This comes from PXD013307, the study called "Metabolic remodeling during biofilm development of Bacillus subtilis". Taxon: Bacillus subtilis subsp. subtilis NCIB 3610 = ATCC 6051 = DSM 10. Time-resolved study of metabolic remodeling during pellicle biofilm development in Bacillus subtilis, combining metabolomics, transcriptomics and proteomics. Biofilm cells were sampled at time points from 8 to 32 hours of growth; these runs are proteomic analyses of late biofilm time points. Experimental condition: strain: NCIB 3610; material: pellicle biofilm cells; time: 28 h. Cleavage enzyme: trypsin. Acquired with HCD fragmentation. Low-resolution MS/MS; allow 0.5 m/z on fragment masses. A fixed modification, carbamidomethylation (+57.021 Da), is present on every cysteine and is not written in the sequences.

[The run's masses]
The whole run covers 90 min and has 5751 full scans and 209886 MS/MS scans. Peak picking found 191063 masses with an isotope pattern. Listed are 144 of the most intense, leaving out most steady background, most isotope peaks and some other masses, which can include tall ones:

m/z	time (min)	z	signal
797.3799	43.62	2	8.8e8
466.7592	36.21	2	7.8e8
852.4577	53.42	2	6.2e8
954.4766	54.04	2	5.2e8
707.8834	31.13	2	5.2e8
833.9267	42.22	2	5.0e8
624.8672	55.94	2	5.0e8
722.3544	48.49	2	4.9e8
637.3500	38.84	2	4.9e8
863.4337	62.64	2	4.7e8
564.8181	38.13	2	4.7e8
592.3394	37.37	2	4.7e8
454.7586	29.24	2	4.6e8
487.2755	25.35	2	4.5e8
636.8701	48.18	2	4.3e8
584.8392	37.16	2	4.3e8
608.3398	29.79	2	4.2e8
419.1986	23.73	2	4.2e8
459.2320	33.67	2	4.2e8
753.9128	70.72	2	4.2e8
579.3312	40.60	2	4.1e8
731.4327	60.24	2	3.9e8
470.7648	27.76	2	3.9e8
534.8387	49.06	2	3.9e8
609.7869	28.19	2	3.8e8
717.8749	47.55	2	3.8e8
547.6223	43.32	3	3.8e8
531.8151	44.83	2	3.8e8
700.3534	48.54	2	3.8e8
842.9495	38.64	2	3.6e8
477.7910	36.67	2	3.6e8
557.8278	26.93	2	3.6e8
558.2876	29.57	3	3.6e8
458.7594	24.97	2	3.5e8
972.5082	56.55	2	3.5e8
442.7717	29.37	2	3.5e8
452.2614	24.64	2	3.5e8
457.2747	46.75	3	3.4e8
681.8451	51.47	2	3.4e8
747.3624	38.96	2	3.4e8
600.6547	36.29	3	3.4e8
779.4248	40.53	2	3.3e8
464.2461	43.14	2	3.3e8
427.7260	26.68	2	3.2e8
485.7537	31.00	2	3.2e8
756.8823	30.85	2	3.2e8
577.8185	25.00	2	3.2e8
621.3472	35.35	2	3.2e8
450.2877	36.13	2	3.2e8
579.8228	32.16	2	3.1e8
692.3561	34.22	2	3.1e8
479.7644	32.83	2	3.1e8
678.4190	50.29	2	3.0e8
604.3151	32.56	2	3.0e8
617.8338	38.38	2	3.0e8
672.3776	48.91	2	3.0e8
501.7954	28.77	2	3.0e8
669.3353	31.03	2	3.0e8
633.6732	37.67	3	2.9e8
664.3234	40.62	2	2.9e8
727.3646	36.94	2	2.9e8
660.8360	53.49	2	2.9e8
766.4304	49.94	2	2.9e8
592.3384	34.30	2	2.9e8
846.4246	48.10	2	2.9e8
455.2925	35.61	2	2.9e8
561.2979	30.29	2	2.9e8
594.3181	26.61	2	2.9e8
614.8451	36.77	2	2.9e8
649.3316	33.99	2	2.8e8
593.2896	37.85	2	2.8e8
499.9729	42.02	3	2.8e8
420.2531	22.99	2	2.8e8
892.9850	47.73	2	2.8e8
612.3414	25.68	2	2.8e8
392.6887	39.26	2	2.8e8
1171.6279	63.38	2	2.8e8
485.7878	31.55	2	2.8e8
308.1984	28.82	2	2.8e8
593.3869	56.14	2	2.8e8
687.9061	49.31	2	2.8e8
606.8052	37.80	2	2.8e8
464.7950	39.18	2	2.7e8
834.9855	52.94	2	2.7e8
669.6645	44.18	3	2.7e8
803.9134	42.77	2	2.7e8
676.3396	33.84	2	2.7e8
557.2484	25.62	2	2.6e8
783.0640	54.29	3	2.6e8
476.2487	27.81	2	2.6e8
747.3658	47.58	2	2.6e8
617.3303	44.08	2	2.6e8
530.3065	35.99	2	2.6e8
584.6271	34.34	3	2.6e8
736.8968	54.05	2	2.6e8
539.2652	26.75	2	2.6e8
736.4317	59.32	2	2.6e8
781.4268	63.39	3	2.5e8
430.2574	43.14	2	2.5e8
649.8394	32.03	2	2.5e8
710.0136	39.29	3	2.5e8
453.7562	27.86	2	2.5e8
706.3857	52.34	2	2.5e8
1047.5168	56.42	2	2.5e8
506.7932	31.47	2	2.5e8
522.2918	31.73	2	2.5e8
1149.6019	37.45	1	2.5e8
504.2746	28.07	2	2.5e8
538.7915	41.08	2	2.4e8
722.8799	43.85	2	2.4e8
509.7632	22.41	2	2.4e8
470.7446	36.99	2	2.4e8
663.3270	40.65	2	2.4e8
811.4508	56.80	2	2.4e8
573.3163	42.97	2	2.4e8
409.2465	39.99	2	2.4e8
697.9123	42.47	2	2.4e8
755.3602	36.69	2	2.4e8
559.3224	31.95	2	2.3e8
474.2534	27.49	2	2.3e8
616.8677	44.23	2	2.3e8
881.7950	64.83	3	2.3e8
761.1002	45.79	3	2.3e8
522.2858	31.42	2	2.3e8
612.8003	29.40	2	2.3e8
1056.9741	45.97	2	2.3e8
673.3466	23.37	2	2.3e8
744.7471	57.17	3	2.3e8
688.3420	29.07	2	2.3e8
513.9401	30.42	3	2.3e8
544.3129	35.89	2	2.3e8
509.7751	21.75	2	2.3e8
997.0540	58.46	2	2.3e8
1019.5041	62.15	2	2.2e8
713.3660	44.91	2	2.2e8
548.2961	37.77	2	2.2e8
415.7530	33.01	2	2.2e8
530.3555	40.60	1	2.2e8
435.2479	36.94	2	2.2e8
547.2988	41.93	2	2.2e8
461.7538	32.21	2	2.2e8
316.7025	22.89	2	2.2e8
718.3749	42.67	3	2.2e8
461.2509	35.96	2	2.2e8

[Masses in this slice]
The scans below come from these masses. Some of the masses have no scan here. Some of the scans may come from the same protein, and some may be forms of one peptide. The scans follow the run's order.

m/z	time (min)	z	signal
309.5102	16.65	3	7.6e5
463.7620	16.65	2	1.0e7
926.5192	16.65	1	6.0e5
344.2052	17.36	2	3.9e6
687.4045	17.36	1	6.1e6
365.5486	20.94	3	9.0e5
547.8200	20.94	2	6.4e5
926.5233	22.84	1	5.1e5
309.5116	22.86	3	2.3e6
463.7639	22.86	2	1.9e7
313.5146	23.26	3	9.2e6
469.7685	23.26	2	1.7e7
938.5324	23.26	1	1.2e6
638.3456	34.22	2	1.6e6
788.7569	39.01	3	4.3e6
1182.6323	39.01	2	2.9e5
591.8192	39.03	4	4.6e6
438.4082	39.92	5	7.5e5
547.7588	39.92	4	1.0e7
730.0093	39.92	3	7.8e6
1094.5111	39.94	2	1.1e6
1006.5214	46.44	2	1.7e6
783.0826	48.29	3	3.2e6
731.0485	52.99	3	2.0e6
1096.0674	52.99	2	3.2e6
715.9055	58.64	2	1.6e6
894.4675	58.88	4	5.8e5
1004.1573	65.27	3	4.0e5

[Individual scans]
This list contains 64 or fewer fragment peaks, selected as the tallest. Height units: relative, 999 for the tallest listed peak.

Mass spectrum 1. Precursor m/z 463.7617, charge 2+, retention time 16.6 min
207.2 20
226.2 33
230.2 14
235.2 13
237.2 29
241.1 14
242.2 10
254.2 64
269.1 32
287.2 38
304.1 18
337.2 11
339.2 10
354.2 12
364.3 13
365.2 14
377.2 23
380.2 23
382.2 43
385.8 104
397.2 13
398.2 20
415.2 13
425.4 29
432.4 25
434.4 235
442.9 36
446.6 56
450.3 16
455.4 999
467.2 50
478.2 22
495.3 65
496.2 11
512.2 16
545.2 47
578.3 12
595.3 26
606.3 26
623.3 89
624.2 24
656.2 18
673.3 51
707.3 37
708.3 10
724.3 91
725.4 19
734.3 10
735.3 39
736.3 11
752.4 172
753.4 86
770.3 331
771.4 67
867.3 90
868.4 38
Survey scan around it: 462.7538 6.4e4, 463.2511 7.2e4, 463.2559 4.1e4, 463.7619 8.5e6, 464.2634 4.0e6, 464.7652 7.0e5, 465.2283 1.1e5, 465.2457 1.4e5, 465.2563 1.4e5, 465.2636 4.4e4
Proposed peptide: RPQLQER
Certainty: 99%
Other candidates: none in contention
Peaks accounted for: 226.2 a2, 254.2 b2, 382.2 b3, 385.8 y6++, 478.2 b4-NH3, 495.3 b4, 496.2 b4 isotope, 545.2 y4, 595.3 a5, 606.3 b5-NH3, 623.3 b5, 624.2 b5 isotope, 673.3 y5, 724.3 a6, 735.3 b6-NH3, 736.3 b6-NH3 isotope, 752.4 b6, 770.3 y6, 771.4 y6 isotope

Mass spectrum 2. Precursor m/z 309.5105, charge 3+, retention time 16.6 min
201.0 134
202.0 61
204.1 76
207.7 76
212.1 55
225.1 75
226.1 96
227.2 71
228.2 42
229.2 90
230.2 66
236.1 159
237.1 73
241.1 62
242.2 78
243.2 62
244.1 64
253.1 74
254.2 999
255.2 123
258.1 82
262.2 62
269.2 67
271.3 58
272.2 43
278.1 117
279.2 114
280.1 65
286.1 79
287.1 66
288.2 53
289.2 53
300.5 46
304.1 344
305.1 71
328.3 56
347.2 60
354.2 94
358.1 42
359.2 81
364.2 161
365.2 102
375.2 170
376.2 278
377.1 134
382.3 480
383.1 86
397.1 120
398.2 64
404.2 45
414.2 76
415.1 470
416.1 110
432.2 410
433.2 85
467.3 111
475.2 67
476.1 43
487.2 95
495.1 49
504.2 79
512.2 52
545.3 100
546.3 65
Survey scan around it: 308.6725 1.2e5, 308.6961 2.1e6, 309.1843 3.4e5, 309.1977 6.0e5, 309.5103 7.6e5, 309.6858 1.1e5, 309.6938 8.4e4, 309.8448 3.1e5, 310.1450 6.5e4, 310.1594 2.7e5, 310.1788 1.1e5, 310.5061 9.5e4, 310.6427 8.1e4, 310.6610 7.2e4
The same neutral mass as scan 1, at another charge and at about the same time. The peaks in common include scan 1's b2, b3 and y4.
Proposed peptide: RPQLQER
Certainty: 98%
Other candidates: none in contention
Peaks accounted for: 226.1 a2, 254.2 b2, 304.1 y2, 354.2 a3, 364.2 b3-H2O, 382.3 b3, 383.1 b3 isotope, 432.2 y3, 433.2 y3 isotope, 545.3 y4

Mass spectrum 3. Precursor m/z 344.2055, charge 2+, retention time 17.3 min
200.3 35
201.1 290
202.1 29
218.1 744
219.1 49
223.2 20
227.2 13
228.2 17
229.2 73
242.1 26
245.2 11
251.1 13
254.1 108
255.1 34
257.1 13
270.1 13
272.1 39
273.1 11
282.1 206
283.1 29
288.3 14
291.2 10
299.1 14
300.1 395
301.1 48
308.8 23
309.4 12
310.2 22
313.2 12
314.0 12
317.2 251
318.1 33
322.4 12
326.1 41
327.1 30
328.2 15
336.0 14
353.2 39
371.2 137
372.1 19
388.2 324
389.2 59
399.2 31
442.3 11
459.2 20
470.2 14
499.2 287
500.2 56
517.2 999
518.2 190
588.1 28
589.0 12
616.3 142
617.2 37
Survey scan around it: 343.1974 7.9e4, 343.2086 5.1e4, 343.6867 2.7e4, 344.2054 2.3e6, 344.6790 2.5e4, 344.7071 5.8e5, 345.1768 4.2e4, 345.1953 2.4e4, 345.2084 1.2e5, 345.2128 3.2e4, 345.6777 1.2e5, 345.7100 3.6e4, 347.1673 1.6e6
Proposed peptide: AVEAVAK
Certainty: 99%
Other candidates: none in contention
Peaks accounted for: 201.1 y2-NH3, 218.1 y2, 272.1 a3, 282.1 b3-H2O, 300.1 b3, 317.2 y3, 353.2 b4-H2O, 371.2 b4, 372.1 b4 isotope, 388.2 y4, 389.2 y4 isotope, 499.2 y5-H2O, 517.2 y5, 518.2 y5 isotope, 616.3 y6, 617.2 y6 isotope

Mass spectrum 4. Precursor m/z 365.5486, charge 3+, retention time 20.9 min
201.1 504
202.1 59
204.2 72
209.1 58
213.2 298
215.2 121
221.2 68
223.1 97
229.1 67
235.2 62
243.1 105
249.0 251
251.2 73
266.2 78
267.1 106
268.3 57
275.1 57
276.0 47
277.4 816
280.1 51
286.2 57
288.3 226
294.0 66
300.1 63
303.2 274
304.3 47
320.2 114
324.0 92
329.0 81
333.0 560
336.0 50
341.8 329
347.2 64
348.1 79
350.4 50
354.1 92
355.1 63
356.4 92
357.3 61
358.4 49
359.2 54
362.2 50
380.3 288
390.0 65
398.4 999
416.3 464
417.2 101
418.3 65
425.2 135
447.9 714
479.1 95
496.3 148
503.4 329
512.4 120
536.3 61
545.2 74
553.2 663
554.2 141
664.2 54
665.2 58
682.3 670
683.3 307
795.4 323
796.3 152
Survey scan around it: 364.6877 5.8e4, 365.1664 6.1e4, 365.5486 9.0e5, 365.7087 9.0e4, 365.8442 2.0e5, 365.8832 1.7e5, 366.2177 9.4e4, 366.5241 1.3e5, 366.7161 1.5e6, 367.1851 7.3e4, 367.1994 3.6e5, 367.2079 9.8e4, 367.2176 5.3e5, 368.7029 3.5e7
Proposed peptide: AEVLEHIKR
Certainty: 99%
Other candidates: none in contention
Peaks accounted for: 201.1 b2, 277.4 y4++, 300.1 b3, 303.2 y2, 341.8 y5++, 398.4 y6++, 416.3 y3, 417.2 y3 isotope, 447.9 y7++, 512.4 y8++, 536.3 y4-NH3, 553.2 y4, 554.2 y4 isotope, 682.3 y5, 683.3 y5 isotope, 795.4 y6, 796.3 y6 isotope

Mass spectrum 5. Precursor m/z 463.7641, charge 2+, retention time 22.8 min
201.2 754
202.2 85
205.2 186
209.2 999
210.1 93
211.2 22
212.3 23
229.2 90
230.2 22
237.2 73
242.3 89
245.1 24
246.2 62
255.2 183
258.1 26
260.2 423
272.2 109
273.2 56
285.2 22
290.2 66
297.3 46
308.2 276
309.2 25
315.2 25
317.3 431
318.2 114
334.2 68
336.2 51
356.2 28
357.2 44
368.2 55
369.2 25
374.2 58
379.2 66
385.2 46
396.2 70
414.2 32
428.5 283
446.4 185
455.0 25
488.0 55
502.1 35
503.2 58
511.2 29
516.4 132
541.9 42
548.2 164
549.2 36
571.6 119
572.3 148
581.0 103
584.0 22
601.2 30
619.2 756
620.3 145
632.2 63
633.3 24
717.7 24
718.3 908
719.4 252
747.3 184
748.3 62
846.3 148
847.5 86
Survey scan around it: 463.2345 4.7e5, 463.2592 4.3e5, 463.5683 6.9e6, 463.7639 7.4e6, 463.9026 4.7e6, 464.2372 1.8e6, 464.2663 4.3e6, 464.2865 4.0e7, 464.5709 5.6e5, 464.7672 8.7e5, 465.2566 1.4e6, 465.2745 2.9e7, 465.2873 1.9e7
Proposed peptide: AHVAYIPR
Certainty: 99%
Other candidates: none in contention
Peaks accounted for: 209.2 b2, 255.2 y2-NH3, 272.2 y2, 290.2 b3-H2O, 308.2 b3, 368.2 y3-NH3, 379.2 b4, 385.2 y3, 428.5 y7++, 548.2 y4, 549.2 y4 isotope, 619.2 y5, 620.3 y5 isotope, 718.3 y6, 719.4 y6 isotope

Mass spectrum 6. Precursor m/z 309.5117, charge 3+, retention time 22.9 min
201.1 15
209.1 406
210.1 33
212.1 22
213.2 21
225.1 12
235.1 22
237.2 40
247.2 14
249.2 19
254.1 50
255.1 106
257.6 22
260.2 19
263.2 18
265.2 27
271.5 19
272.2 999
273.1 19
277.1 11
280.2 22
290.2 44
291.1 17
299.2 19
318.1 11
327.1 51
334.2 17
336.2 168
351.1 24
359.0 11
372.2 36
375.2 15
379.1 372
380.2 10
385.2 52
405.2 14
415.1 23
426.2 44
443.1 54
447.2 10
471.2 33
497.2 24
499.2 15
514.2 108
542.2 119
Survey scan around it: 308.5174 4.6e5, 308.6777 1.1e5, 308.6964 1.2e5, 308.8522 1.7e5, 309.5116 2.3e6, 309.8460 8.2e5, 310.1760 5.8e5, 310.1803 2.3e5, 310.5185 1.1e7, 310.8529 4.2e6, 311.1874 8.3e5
Same neutral mass as scan 5, at another charge and at about the same time. Recurring here: scan 5's b2, b4, y2 and y3.
Proposed peptide: AHVAYIPR
Certainty: 90%
Other candidates: none in contention
Peaks accounted for: 209.1 b2, 254.1 y2-H2O, 255.1 y2-NH3, 272.2 y2, 280.2 a3, 290.2 b3-H2O, 379.1 b4, 380.2 b4 isotope, 385.2 y3, 514.2 a5, 542.2 b5

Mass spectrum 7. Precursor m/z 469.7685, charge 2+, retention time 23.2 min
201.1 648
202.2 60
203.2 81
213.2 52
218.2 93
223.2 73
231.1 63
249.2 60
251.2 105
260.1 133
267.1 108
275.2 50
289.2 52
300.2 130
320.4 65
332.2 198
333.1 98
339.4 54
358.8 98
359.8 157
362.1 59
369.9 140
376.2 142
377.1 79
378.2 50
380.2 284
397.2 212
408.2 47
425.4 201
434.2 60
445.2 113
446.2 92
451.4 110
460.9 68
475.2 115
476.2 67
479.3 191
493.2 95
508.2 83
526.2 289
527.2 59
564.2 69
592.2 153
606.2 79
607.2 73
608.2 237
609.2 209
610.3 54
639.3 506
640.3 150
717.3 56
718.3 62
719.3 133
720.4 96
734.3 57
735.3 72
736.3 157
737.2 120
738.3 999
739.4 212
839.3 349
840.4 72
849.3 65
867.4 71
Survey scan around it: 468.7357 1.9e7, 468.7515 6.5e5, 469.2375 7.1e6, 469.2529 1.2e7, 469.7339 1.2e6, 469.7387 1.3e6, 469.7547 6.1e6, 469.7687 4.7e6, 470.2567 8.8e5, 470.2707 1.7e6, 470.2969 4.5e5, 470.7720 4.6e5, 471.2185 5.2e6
Against scan 4, the neutral mass is about 156.10 Da lighter. Recurring here: scan 4's b2 and b3. Shifted by that mass, divided by the ion's charge: that scan's y3 to 260.1 (y2 here), y4 to 397.2 (y3 here), y5 to 526.2 (y4 here), y6 to 639.3 (y5 here), y6++ to 320.4 (y5++ here).
Proposed peptide: AEVLEHIK
Certainty: 99%
Other candidates: none in contention
Peaks accounted for: 201.1 b2, 260.1 y2, 300.2 b3, 320.4 y5++, 369.9 y6++, 380.2 y3-NH3, 397.2 y3, 434.2 y7++, 460.9 p-H2O++, 508.2 y4-H2O, 526.2 y4, 527.2 y4 isotope, 639.3 y5, 640.3 y5 isotope, 738.3 y6, 739.4 y6 isotope, 849.3 y7-H2O, 867.4 y7

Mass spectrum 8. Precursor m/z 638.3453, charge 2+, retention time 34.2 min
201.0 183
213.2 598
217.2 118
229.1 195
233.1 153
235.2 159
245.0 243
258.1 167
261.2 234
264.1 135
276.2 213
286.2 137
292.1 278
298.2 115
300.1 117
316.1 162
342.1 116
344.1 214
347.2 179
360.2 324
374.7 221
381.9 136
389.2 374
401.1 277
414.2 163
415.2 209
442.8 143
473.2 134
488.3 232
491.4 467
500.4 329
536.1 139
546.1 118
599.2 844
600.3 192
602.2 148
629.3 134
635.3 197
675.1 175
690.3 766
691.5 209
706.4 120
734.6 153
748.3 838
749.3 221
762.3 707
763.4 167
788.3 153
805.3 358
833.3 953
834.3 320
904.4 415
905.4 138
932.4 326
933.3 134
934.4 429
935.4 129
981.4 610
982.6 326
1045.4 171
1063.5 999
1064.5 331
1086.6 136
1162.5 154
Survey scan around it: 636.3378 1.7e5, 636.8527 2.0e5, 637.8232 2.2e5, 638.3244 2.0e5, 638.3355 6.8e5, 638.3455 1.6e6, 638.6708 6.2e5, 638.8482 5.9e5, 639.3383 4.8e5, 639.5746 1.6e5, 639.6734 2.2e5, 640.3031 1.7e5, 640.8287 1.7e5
Proposed peptide: IVEGEPYVLEK
Certainty: 99%
Other candidates: none in contention
Peaks accounted for: 213.2 b2, 258.1 y2-H2O, 276.2 y2, 342.1 b3, 374.7 y6++, 389.2 y3, 488.3 y4, 629.3 p-H2O++, 748.3 y6, 749.3 y6 isotope, 788.3 b7, 934.4 y8, 935.4 y8 isotope, 1063.5 y9, 1064.5 y9 isotope, 1162.5 y10

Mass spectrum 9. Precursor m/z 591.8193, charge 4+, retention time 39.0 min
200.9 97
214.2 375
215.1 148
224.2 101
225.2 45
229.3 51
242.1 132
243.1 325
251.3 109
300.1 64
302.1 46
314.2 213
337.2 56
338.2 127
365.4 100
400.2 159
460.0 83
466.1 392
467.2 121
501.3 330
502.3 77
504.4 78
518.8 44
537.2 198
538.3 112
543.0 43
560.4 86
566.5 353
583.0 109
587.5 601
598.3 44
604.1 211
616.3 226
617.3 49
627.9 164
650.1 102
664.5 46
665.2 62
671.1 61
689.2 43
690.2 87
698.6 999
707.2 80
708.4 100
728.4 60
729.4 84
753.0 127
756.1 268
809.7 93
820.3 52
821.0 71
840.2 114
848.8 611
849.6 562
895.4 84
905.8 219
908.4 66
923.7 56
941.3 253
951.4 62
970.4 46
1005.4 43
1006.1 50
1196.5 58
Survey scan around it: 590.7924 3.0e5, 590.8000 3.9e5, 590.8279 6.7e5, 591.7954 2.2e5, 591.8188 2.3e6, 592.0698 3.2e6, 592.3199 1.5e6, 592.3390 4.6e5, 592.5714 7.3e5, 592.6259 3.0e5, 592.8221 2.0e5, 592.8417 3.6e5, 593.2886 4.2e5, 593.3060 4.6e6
Proposed peptide: QILEAIGEDPNREGLLDTPKR
Certainty: 99%
Other candidates: none in contention
Peaks accounted for: 200.9 y3++, 214.2 a2, 224.2 b2-H2O, 242.1 b2, 251.3 y4++, 337.2 b3-H2O, 338.2 b3-NH3, 365.4 y6++, 400.2 y3, 466.1 y12+++, 501.3 y4, 502.3 y4 isotope, 504.4 y13+++, 537.2 b5-H2O, 566.5 y15+++, 587.5 p-H2O++++, 604.1 y16+++, 616.3 y5, 617.3 y5 isotope, 627.9 y17+++, 650.1 y11++, 698.6 y12++, 708.4 b7-NH3 or y19+++, 729.4 y6, 753.0 b14-H2O++, 756.1 y13++, 809.7 b15-H2O++, 820.3 y14++, 848.8 y15++, 905.8 y16++, 923.7 b17-H2O++, 941.3 y17++, 951.4 b9-H2O, 1005.4 y18++

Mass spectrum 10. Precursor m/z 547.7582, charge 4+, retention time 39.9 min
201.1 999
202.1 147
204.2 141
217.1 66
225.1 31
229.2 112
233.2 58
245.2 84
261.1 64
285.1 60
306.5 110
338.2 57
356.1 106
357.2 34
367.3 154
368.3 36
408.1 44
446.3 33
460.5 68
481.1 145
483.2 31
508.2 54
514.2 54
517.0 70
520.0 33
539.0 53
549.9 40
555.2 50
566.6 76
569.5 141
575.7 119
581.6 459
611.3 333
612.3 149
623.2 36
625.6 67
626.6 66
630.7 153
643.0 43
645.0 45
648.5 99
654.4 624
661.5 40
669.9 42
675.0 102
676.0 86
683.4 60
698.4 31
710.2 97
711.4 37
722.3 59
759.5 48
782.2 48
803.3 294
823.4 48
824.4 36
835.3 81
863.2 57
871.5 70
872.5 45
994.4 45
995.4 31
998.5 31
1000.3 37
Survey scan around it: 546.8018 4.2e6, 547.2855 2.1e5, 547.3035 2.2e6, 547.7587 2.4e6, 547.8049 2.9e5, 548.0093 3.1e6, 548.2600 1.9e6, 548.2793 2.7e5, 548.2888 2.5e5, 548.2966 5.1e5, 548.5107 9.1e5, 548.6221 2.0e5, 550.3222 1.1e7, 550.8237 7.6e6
Proposed peptide: DIAFHSMCEHHLVPFYGK
Certainty: 99%
Other candidates: none in contention
Peaks accounted for: 201.1 a2, 204.2 y2, 229.2 b2, 306.5 y5++, 367.3 y3, 368.3 y3 isotope, 481.1 y8++, 514.2 y4, 581.6 y14+++, 611.3 y5, 612.3 y5 isotope, 630.7 y15+++, 654.4 y16+++, 683.4 b11++, 710.2 y6, 711.4 y6 isotope, 759.5 y12++, 803.3 y13++, 823.4 y7, 871.5 y14++

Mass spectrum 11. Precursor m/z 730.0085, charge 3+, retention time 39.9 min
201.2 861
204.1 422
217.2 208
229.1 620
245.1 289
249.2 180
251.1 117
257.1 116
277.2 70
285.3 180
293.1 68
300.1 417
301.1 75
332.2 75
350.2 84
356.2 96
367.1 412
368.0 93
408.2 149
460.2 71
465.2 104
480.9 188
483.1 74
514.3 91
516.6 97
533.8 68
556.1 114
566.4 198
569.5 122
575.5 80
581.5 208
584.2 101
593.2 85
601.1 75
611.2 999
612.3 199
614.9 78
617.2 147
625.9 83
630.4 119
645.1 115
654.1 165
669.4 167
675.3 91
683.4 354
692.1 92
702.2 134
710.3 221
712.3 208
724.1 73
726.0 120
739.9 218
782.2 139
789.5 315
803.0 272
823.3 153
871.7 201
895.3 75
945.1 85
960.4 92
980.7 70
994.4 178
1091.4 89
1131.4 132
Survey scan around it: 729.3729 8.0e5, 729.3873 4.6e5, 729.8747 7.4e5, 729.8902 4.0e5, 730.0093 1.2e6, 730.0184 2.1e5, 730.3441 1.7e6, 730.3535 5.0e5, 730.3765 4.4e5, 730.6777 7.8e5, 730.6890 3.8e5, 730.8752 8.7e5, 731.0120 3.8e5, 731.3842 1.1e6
Same neutral mass as scan 10, in a different charge state and at about the same time. The peaks in common include that scan's y4, y5, y6, y7, y8++, y13++, y14+++ and y15+++.
Proposed peptide: DIAFHSMCEHHLVPFYGK
Certainty: 99%
Other candidates: none in contention
Peaks accounted for: 201.2 a2, 204.1 y2, 229.1 b2, 293.1 b5++, 300.1 b3, 367.1 y3, 368.0 y3 isotope, 480.9 y8++, 514.3 y4, 581.5 y14+++, 584.2 b5, 593.2 y5-H2O, 611.2 y5, 612.3 y5 isotope, 614.9 b10++, 630.4 y15+++, 683.4 b11++, 710.3 y6, 724.1 p-H2O+++, 739.9 b12++, 789.5 b13++, 803.0 y13++, 823.3 y7, 945.1 y15++, 960.4 y8, 980.7 y16++, 1091.4 b9

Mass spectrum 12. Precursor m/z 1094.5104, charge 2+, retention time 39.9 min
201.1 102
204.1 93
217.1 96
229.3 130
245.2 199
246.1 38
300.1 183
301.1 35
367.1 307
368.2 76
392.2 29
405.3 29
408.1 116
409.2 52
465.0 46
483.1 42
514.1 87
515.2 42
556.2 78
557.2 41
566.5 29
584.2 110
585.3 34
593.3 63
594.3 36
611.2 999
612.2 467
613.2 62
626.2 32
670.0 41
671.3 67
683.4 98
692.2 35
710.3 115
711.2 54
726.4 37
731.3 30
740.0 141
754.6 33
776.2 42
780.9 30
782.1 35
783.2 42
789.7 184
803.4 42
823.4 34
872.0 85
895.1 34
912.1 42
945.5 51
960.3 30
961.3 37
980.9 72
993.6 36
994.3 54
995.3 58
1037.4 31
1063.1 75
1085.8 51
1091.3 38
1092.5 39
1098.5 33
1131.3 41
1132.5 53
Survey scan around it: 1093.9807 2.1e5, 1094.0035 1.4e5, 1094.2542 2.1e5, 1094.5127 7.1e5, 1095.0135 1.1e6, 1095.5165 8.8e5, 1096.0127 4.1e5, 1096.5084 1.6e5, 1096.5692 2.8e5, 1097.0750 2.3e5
Same neutral mass as scan 10, at another charge and at about the same time. The peaks in common include that scan's b11++, y2, y3, y4, y5, y6 and y7.
Proposed peptide: DIAFHSMCEHHLVPFYGK
Certainty: 99%
Other candidates: none in contention
Peaks accounted for: 201.1 a2, 204.1 y2, 300.1 b3, 367.1 y3, 368.2 y3 isotope, 514.1 y4, 556.2 a5, 584.2 b5, 585.3 b5 isotope, 593.3 y5-H2O, 611.2 y5, 612.2 y5 isotope, 671.3 b6, 683.4 b11++, 692.2 y6-H2O, 710.3 y6, 711.2 y6 isotope, 740.0 b12++, 823.4 y7, 960.3 y8, 1091.3 b9

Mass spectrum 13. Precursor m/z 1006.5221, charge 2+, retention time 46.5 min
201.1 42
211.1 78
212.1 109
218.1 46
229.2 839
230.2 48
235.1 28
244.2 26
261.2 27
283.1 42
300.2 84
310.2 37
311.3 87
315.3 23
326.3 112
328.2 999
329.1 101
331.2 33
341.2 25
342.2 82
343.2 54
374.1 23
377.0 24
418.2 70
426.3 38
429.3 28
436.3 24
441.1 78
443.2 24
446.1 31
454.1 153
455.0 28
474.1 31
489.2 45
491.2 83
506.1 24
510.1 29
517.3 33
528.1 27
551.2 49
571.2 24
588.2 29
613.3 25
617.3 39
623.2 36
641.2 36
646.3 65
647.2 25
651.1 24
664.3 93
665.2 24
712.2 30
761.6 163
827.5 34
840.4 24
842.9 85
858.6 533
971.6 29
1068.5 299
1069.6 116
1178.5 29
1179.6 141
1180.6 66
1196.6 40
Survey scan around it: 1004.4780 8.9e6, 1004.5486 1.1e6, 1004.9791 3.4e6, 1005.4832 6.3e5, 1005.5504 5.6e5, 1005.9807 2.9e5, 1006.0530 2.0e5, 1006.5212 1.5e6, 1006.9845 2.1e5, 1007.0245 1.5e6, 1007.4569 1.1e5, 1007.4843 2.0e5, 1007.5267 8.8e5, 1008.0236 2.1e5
Proposed peptide: NNVYPIDQPIPDEVSLAK
Certainty: 99%
Other candidates: none in contention
Peaks accounted for: 211.1 b2-H2O, 212.1 b2-NH3, 218.1 y2, 229.2 b2, 300.2 a3, 310.2 b3-H2O, 311.3 b3-NH3, 328.2 b3, 331.2 y3, 418.2 y4, 474.1 b4-NH3, 491.2 b4, 517.3 y5, 571.2 b5-NH3, 588.2 b5, 646.3 y6, 647.2 y6 isotope, 761.6 y14++ or y7, 840.4 y8-H2O, 842.9 y15++, 858.6 y8, 971.6 y9, 1068.5 y10, 1069.6 y10 isotope, 1179.6 y11-NH3, 1180.6 y11-NH3 isotope, 1196.6 y11

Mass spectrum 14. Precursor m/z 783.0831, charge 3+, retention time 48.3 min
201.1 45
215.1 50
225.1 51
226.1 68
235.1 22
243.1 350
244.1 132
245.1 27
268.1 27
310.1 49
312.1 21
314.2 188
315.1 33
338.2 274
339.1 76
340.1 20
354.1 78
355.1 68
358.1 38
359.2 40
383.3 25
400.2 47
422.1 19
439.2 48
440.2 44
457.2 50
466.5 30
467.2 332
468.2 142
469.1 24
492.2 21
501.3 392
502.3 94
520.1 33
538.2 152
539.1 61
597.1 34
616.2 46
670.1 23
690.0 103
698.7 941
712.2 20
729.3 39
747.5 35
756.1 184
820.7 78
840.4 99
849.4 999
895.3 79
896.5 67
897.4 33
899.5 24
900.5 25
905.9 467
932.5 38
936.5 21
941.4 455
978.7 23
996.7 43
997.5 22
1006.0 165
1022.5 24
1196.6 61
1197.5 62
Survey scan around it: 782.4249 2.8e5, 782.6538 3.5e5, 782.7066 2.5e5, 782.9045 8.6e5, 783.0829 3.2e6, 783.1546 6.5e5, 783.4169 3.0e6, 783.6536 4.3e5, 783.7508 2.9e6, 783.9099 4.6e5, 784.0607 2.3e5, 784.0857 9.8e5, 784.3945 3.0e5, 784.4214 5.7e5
Against scan 9, the neutral mass is about 17.02 Da lighter. The peaks in common include scan 9's y3, y4, y5, y6, y12++, y13++, y16++ and y17++. Shifted by that mass: scan 9's b2 to 225.1.
Proposed peptide: (pyro)-QILEAIGEDPNREGLLDTPKR
Certainty: 99%
Other candidates: none in contention
Peaks accounted for: 225.1 b2, 310.1 a3, 338.2 b3, 383.3 y3-NH3, 400.2 y3, 467.2 b4, 468.2 b4 isotope, 501.3 y4, 502.3 y4 isotope, 538.2 b5, 539.1 b5 isotope, 616.2 y5, 698.7 y12++, 729.3 y6, 756.1 y13++, 849.4 y15++, 899.5 y8, 905.9 y16++, 941.4 y17++, 1006.0 y18++

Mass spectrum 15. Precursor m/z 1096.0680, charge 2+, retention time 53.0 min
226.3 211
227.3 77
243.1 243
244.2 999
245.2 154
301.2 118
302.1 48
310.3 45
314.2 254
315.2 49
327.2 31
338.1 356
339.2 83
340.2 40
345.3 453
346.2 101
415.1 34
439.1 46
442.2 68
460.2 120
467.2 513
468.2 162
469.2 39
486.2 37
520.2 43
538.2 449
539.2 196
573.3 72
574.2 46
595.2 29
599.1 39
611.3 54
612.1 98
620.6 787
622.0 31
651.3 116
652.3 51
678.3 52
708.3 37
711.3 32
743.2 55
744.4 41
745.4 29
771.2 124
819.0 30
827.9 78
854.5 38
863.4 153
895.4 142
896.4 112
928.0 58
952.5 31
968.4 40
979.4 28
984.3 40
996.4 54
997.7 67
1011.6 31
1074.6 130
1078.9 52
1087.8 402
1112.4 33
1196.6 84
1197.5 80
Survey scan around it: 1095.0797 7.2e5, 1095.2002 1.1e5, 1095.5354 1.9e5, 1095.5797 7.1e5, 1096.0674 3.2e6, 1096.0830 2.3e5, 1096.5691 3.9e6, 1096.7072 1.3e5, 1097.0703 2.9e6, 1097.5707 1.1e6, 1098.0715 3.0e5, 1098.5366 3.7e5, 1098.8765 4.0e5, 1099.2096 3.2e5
Relative to scan 14, the neutral mass is about 156.11 Da lighter. Shared peaks include scan 14's b3, b4 and b5. Moved by the same mass: scan 14's y3 to 244.2 (y2 here), y4 to 345.3 (y3 here), y5 to 460.2 (y4 here), y6 to 573.3 (y5 here), y8 to 743.2 (y7 here).
Proposed peptide: (pyro)-QILEAIGEDPNREGLLDTPK
Certainty: 99%
Other candidates: none in contention
Peaks accounted for: 226.3 y2-H2O, 244.2 y2, 310.3 a3, 327.2 y3-H2O, 338.1 b3, 345.3 y3, 439.1 a4, 442.2 y4-H2O, 460.2 y4, 467.2 b4, 468.2 b4 isotope, 520.2 b5-H2O, 538.2 b5, 539.2 b5 isotope, 573.3 y5, 620.6 y11++, 651.3 b6, 652.3 b6 isotope, 708.3 b7, 743.2 y7, 771.2 y14++, 863.4 y16++, 952.5 b9, 1011.6 y9-NH3

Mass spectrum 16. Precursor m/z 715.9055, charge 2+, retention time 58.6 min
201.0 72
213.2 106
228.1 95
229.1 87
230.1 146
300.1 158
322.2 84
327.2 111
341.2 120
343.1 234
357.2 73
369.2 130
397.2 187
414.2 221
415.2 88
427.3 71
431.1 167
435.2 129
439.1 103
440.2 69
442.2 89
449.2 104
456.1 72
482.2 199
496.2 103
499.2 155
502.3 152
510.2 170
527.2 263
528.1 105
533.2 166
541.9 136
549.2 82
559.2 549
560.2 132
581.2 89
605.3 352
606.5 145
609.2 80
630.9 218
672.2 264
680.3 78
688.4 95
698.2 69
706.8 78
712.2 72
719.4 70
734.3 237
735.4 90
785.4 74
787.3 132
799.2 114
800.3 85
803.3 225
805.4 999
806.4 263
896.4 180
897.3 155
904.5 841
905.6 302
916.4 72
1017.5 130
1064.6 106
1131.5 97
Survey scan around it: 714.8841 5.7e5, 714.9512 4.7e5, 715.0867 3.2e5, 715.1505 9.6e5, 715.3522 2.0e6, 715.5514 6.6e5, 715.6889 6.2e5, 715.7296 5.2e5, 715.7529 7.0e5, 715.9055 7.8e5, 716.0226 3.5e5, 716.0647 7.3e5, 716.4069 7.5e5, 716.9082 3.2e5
Proposed peptide: ALDNLVAEGLLFR
Certainty: 99%
Other candidates: none in contention
Peaks accounted for: 300.1 b3, 322.2 y2, 397.2 b4-NH3, 414.2 b4, 435.2 y3, 499.2 a5, 510.2 b5-NH3, 527.2 b5, 528.1 b5 isotope, 605.3 y5, 609.2 b6-NH3, 706.8 p-H2O++, 734.3 y6, 735.4 y6 isotope, 805.4 y7, 806.4 y7 isotope, 904.5 y8, 905.6 y8 isotope, 1017.5 y9, 1131.5 y10

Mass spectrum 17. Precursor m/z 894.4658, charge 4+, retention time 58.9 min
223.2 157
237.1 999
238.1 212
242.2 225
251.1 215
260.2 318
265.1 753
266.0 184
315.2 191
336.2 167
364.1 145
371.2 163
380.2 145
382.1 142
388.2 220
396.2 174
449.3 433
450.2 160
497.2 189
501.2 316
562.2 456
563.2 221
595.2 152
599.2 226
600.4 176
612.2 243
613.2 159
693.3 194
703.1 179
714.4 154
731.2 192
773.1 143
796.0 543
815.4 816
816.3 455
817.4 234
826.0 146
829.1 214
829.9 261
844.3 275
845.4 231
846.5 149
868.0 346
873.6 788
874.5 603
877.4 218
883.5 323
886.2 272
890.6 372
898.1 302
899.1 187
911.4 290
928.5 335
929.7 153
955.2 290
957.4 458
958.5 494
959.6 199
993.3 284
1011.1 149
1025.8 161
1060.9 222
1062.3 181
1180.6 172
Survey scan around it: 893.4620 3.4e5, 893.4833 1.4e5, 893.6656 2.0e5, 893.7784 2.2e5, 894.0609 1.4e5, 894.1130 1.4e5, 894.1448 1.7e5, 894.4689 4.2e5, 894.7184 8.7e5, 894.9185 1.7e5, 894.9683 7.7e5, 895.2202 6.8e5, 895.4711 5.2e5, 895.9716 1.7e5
Proposed peptide: TYMPTHLIPGINDDVLHDSIYNHITNVLQLK
Certainty: 99%
Other candidates: none in contention
Peaks accounted for: 237.1 a2, 251.1 y4++, 260.2 y2, 265.1 b2, 371.2 y3-NH3, 388.2 y3, 396.2 b3, 501.2 y4, 599.2 y15+++, 600.4 y5, 714.4 y6, 731.2 b6, 815.4 y7, 816.3 y7 isotope, 844.3 b7, 873.6 y23+++, 898.1 y15++, 911.4 y24+++ or y8-NH3, 928.5 y8, 929.7 y8 isotope, 957.4 b8

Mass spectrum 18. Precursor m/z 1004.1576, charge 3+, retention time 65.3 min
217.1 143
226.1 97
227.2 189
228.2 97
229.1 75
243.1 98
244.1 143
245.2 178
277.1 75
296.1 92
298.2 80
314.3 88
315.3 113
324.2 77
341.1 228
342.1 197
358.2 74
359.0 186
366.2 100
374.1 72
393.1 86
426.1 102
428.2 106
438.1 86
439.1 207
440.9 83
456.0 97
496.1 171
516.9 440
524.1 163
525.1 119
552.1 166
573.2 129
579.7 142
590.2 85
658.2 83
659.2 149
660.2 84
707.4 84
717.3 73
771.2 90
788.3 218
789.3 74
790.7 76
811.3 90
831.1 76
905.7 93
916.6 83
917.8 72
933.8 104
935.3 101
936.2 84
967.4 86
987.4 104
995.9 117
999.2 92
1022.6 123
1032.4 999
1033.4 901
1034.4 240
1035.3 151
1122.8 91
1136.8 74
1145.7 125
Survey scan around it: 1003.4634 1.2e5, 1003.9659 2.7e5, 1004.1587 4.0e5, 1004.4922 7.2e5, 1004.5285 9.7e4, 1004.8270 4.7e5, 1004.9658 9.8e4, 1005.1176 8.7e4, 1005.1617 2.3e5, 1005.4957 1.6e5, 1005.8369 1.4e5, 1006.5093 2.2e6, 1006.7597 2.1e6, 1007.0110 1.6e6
Proposed peptide: QDDPILEVEHVGFLDTGIPFEYSFSR
Certainty: 90%
Other candidates: none in contention
Peaks accounted for: 226.1 b2-H2O, 244.1 b2 or y2-H2O, 341.1 b3-H2O, 359.0 b3, 438.1 b4-H2O, 439.1 b4-NH3, 496.1 y4, 516.9 y8++, 659.2 y5, 660.2 y5 isotope, 788.3 y6, 789.3 y6 isotope, 811.3 b7, 935.3 y7, 1032.4 y8

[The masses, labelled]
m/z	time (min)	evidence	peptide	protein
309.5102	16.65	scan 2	RPQLQER	folE
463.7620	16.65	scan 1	RPQLQER	folE
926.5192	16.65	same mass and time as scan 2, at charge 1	RPQLQER	folE
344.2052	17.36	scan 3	AVEAVAK	folE
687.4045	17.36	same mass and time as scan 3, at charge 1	AVEAVAK	folE
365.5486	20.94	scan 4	AEVLEHIKR	folE
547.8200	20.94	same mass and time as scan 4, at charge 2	AEVLEHIKR	folE
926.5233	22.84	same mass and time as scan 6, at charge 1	AHVAYIPR	folE
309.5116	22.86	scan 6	AHVAYIPR	folE
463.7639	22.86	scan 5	AHVAYIPR	folE
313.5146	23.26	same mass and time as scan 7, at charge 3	AEVLEHIK	folE
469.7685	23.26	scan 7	AEVLEHIK	folE
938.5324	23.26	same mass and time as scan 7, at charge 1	AEVLEHIK	folE
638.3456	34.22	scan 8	IVEGEPYVLEK	gmuR
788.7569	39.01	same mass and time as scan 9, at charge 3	QILEAIGEDPNREGLLDTPKR	folE
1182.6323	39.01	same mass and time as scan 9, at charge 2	QILEAIGEDPNREGLLDTPKR	folE
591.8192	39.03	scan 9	QILEAIGEDPNREGLLDTPKR	folE
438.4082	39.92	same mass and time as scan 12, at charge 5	DIAFHSMCEHHLVPFYGK	folE
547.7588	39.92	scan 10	DIAFHSMCEHHLVPFYGK	folE
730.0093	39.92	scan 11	DIAFHSMCEHHLVPFYGK	folE
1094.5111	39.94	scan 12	DIAFHSMCEHHLVPFYGK	folE
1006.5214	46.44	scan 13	NNVYPIDQPIPDEVSLAK	gmuR
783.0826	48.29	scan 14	(pyro)-QILEAIGEDPNREGLLDTPKR	folE
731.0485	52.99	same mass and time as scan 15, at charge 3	(pyro)-QILEAIGEDPNREGLLDTPK	folE
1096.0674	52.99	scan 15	(pyro)-QILEAIGEDPNREGLLDTPK	folE
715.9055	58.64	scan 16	ALDNLVAEGLLFR	gmuR
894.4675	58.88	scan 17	TYMPTHLIPGINDDVLHDSIYNHITNVLQLK	gmuR
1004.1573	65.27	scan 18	QDDPILEVEHVGFLDTGIPFEYSFSR	gmuR

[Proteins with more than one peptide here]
- Scans 1, 2, 3, 4, 5, 6, 7, 9, 10, 11, 12, 14 and 15: 8 peptides of GTP cyclohydrolase 1 (folE, P19465). These scans cover residues 15-35, 71-96, 109-122 and 180-188 of its 190 residues.
- Scans 8, 13, 16, 17 and 18: 5 peptides of HTH-type transcriptional regulator GmuR (gmuR, O05509). These scans cover residues 17-34, 46-58, 131-172 and 197-222 of its 237 residues.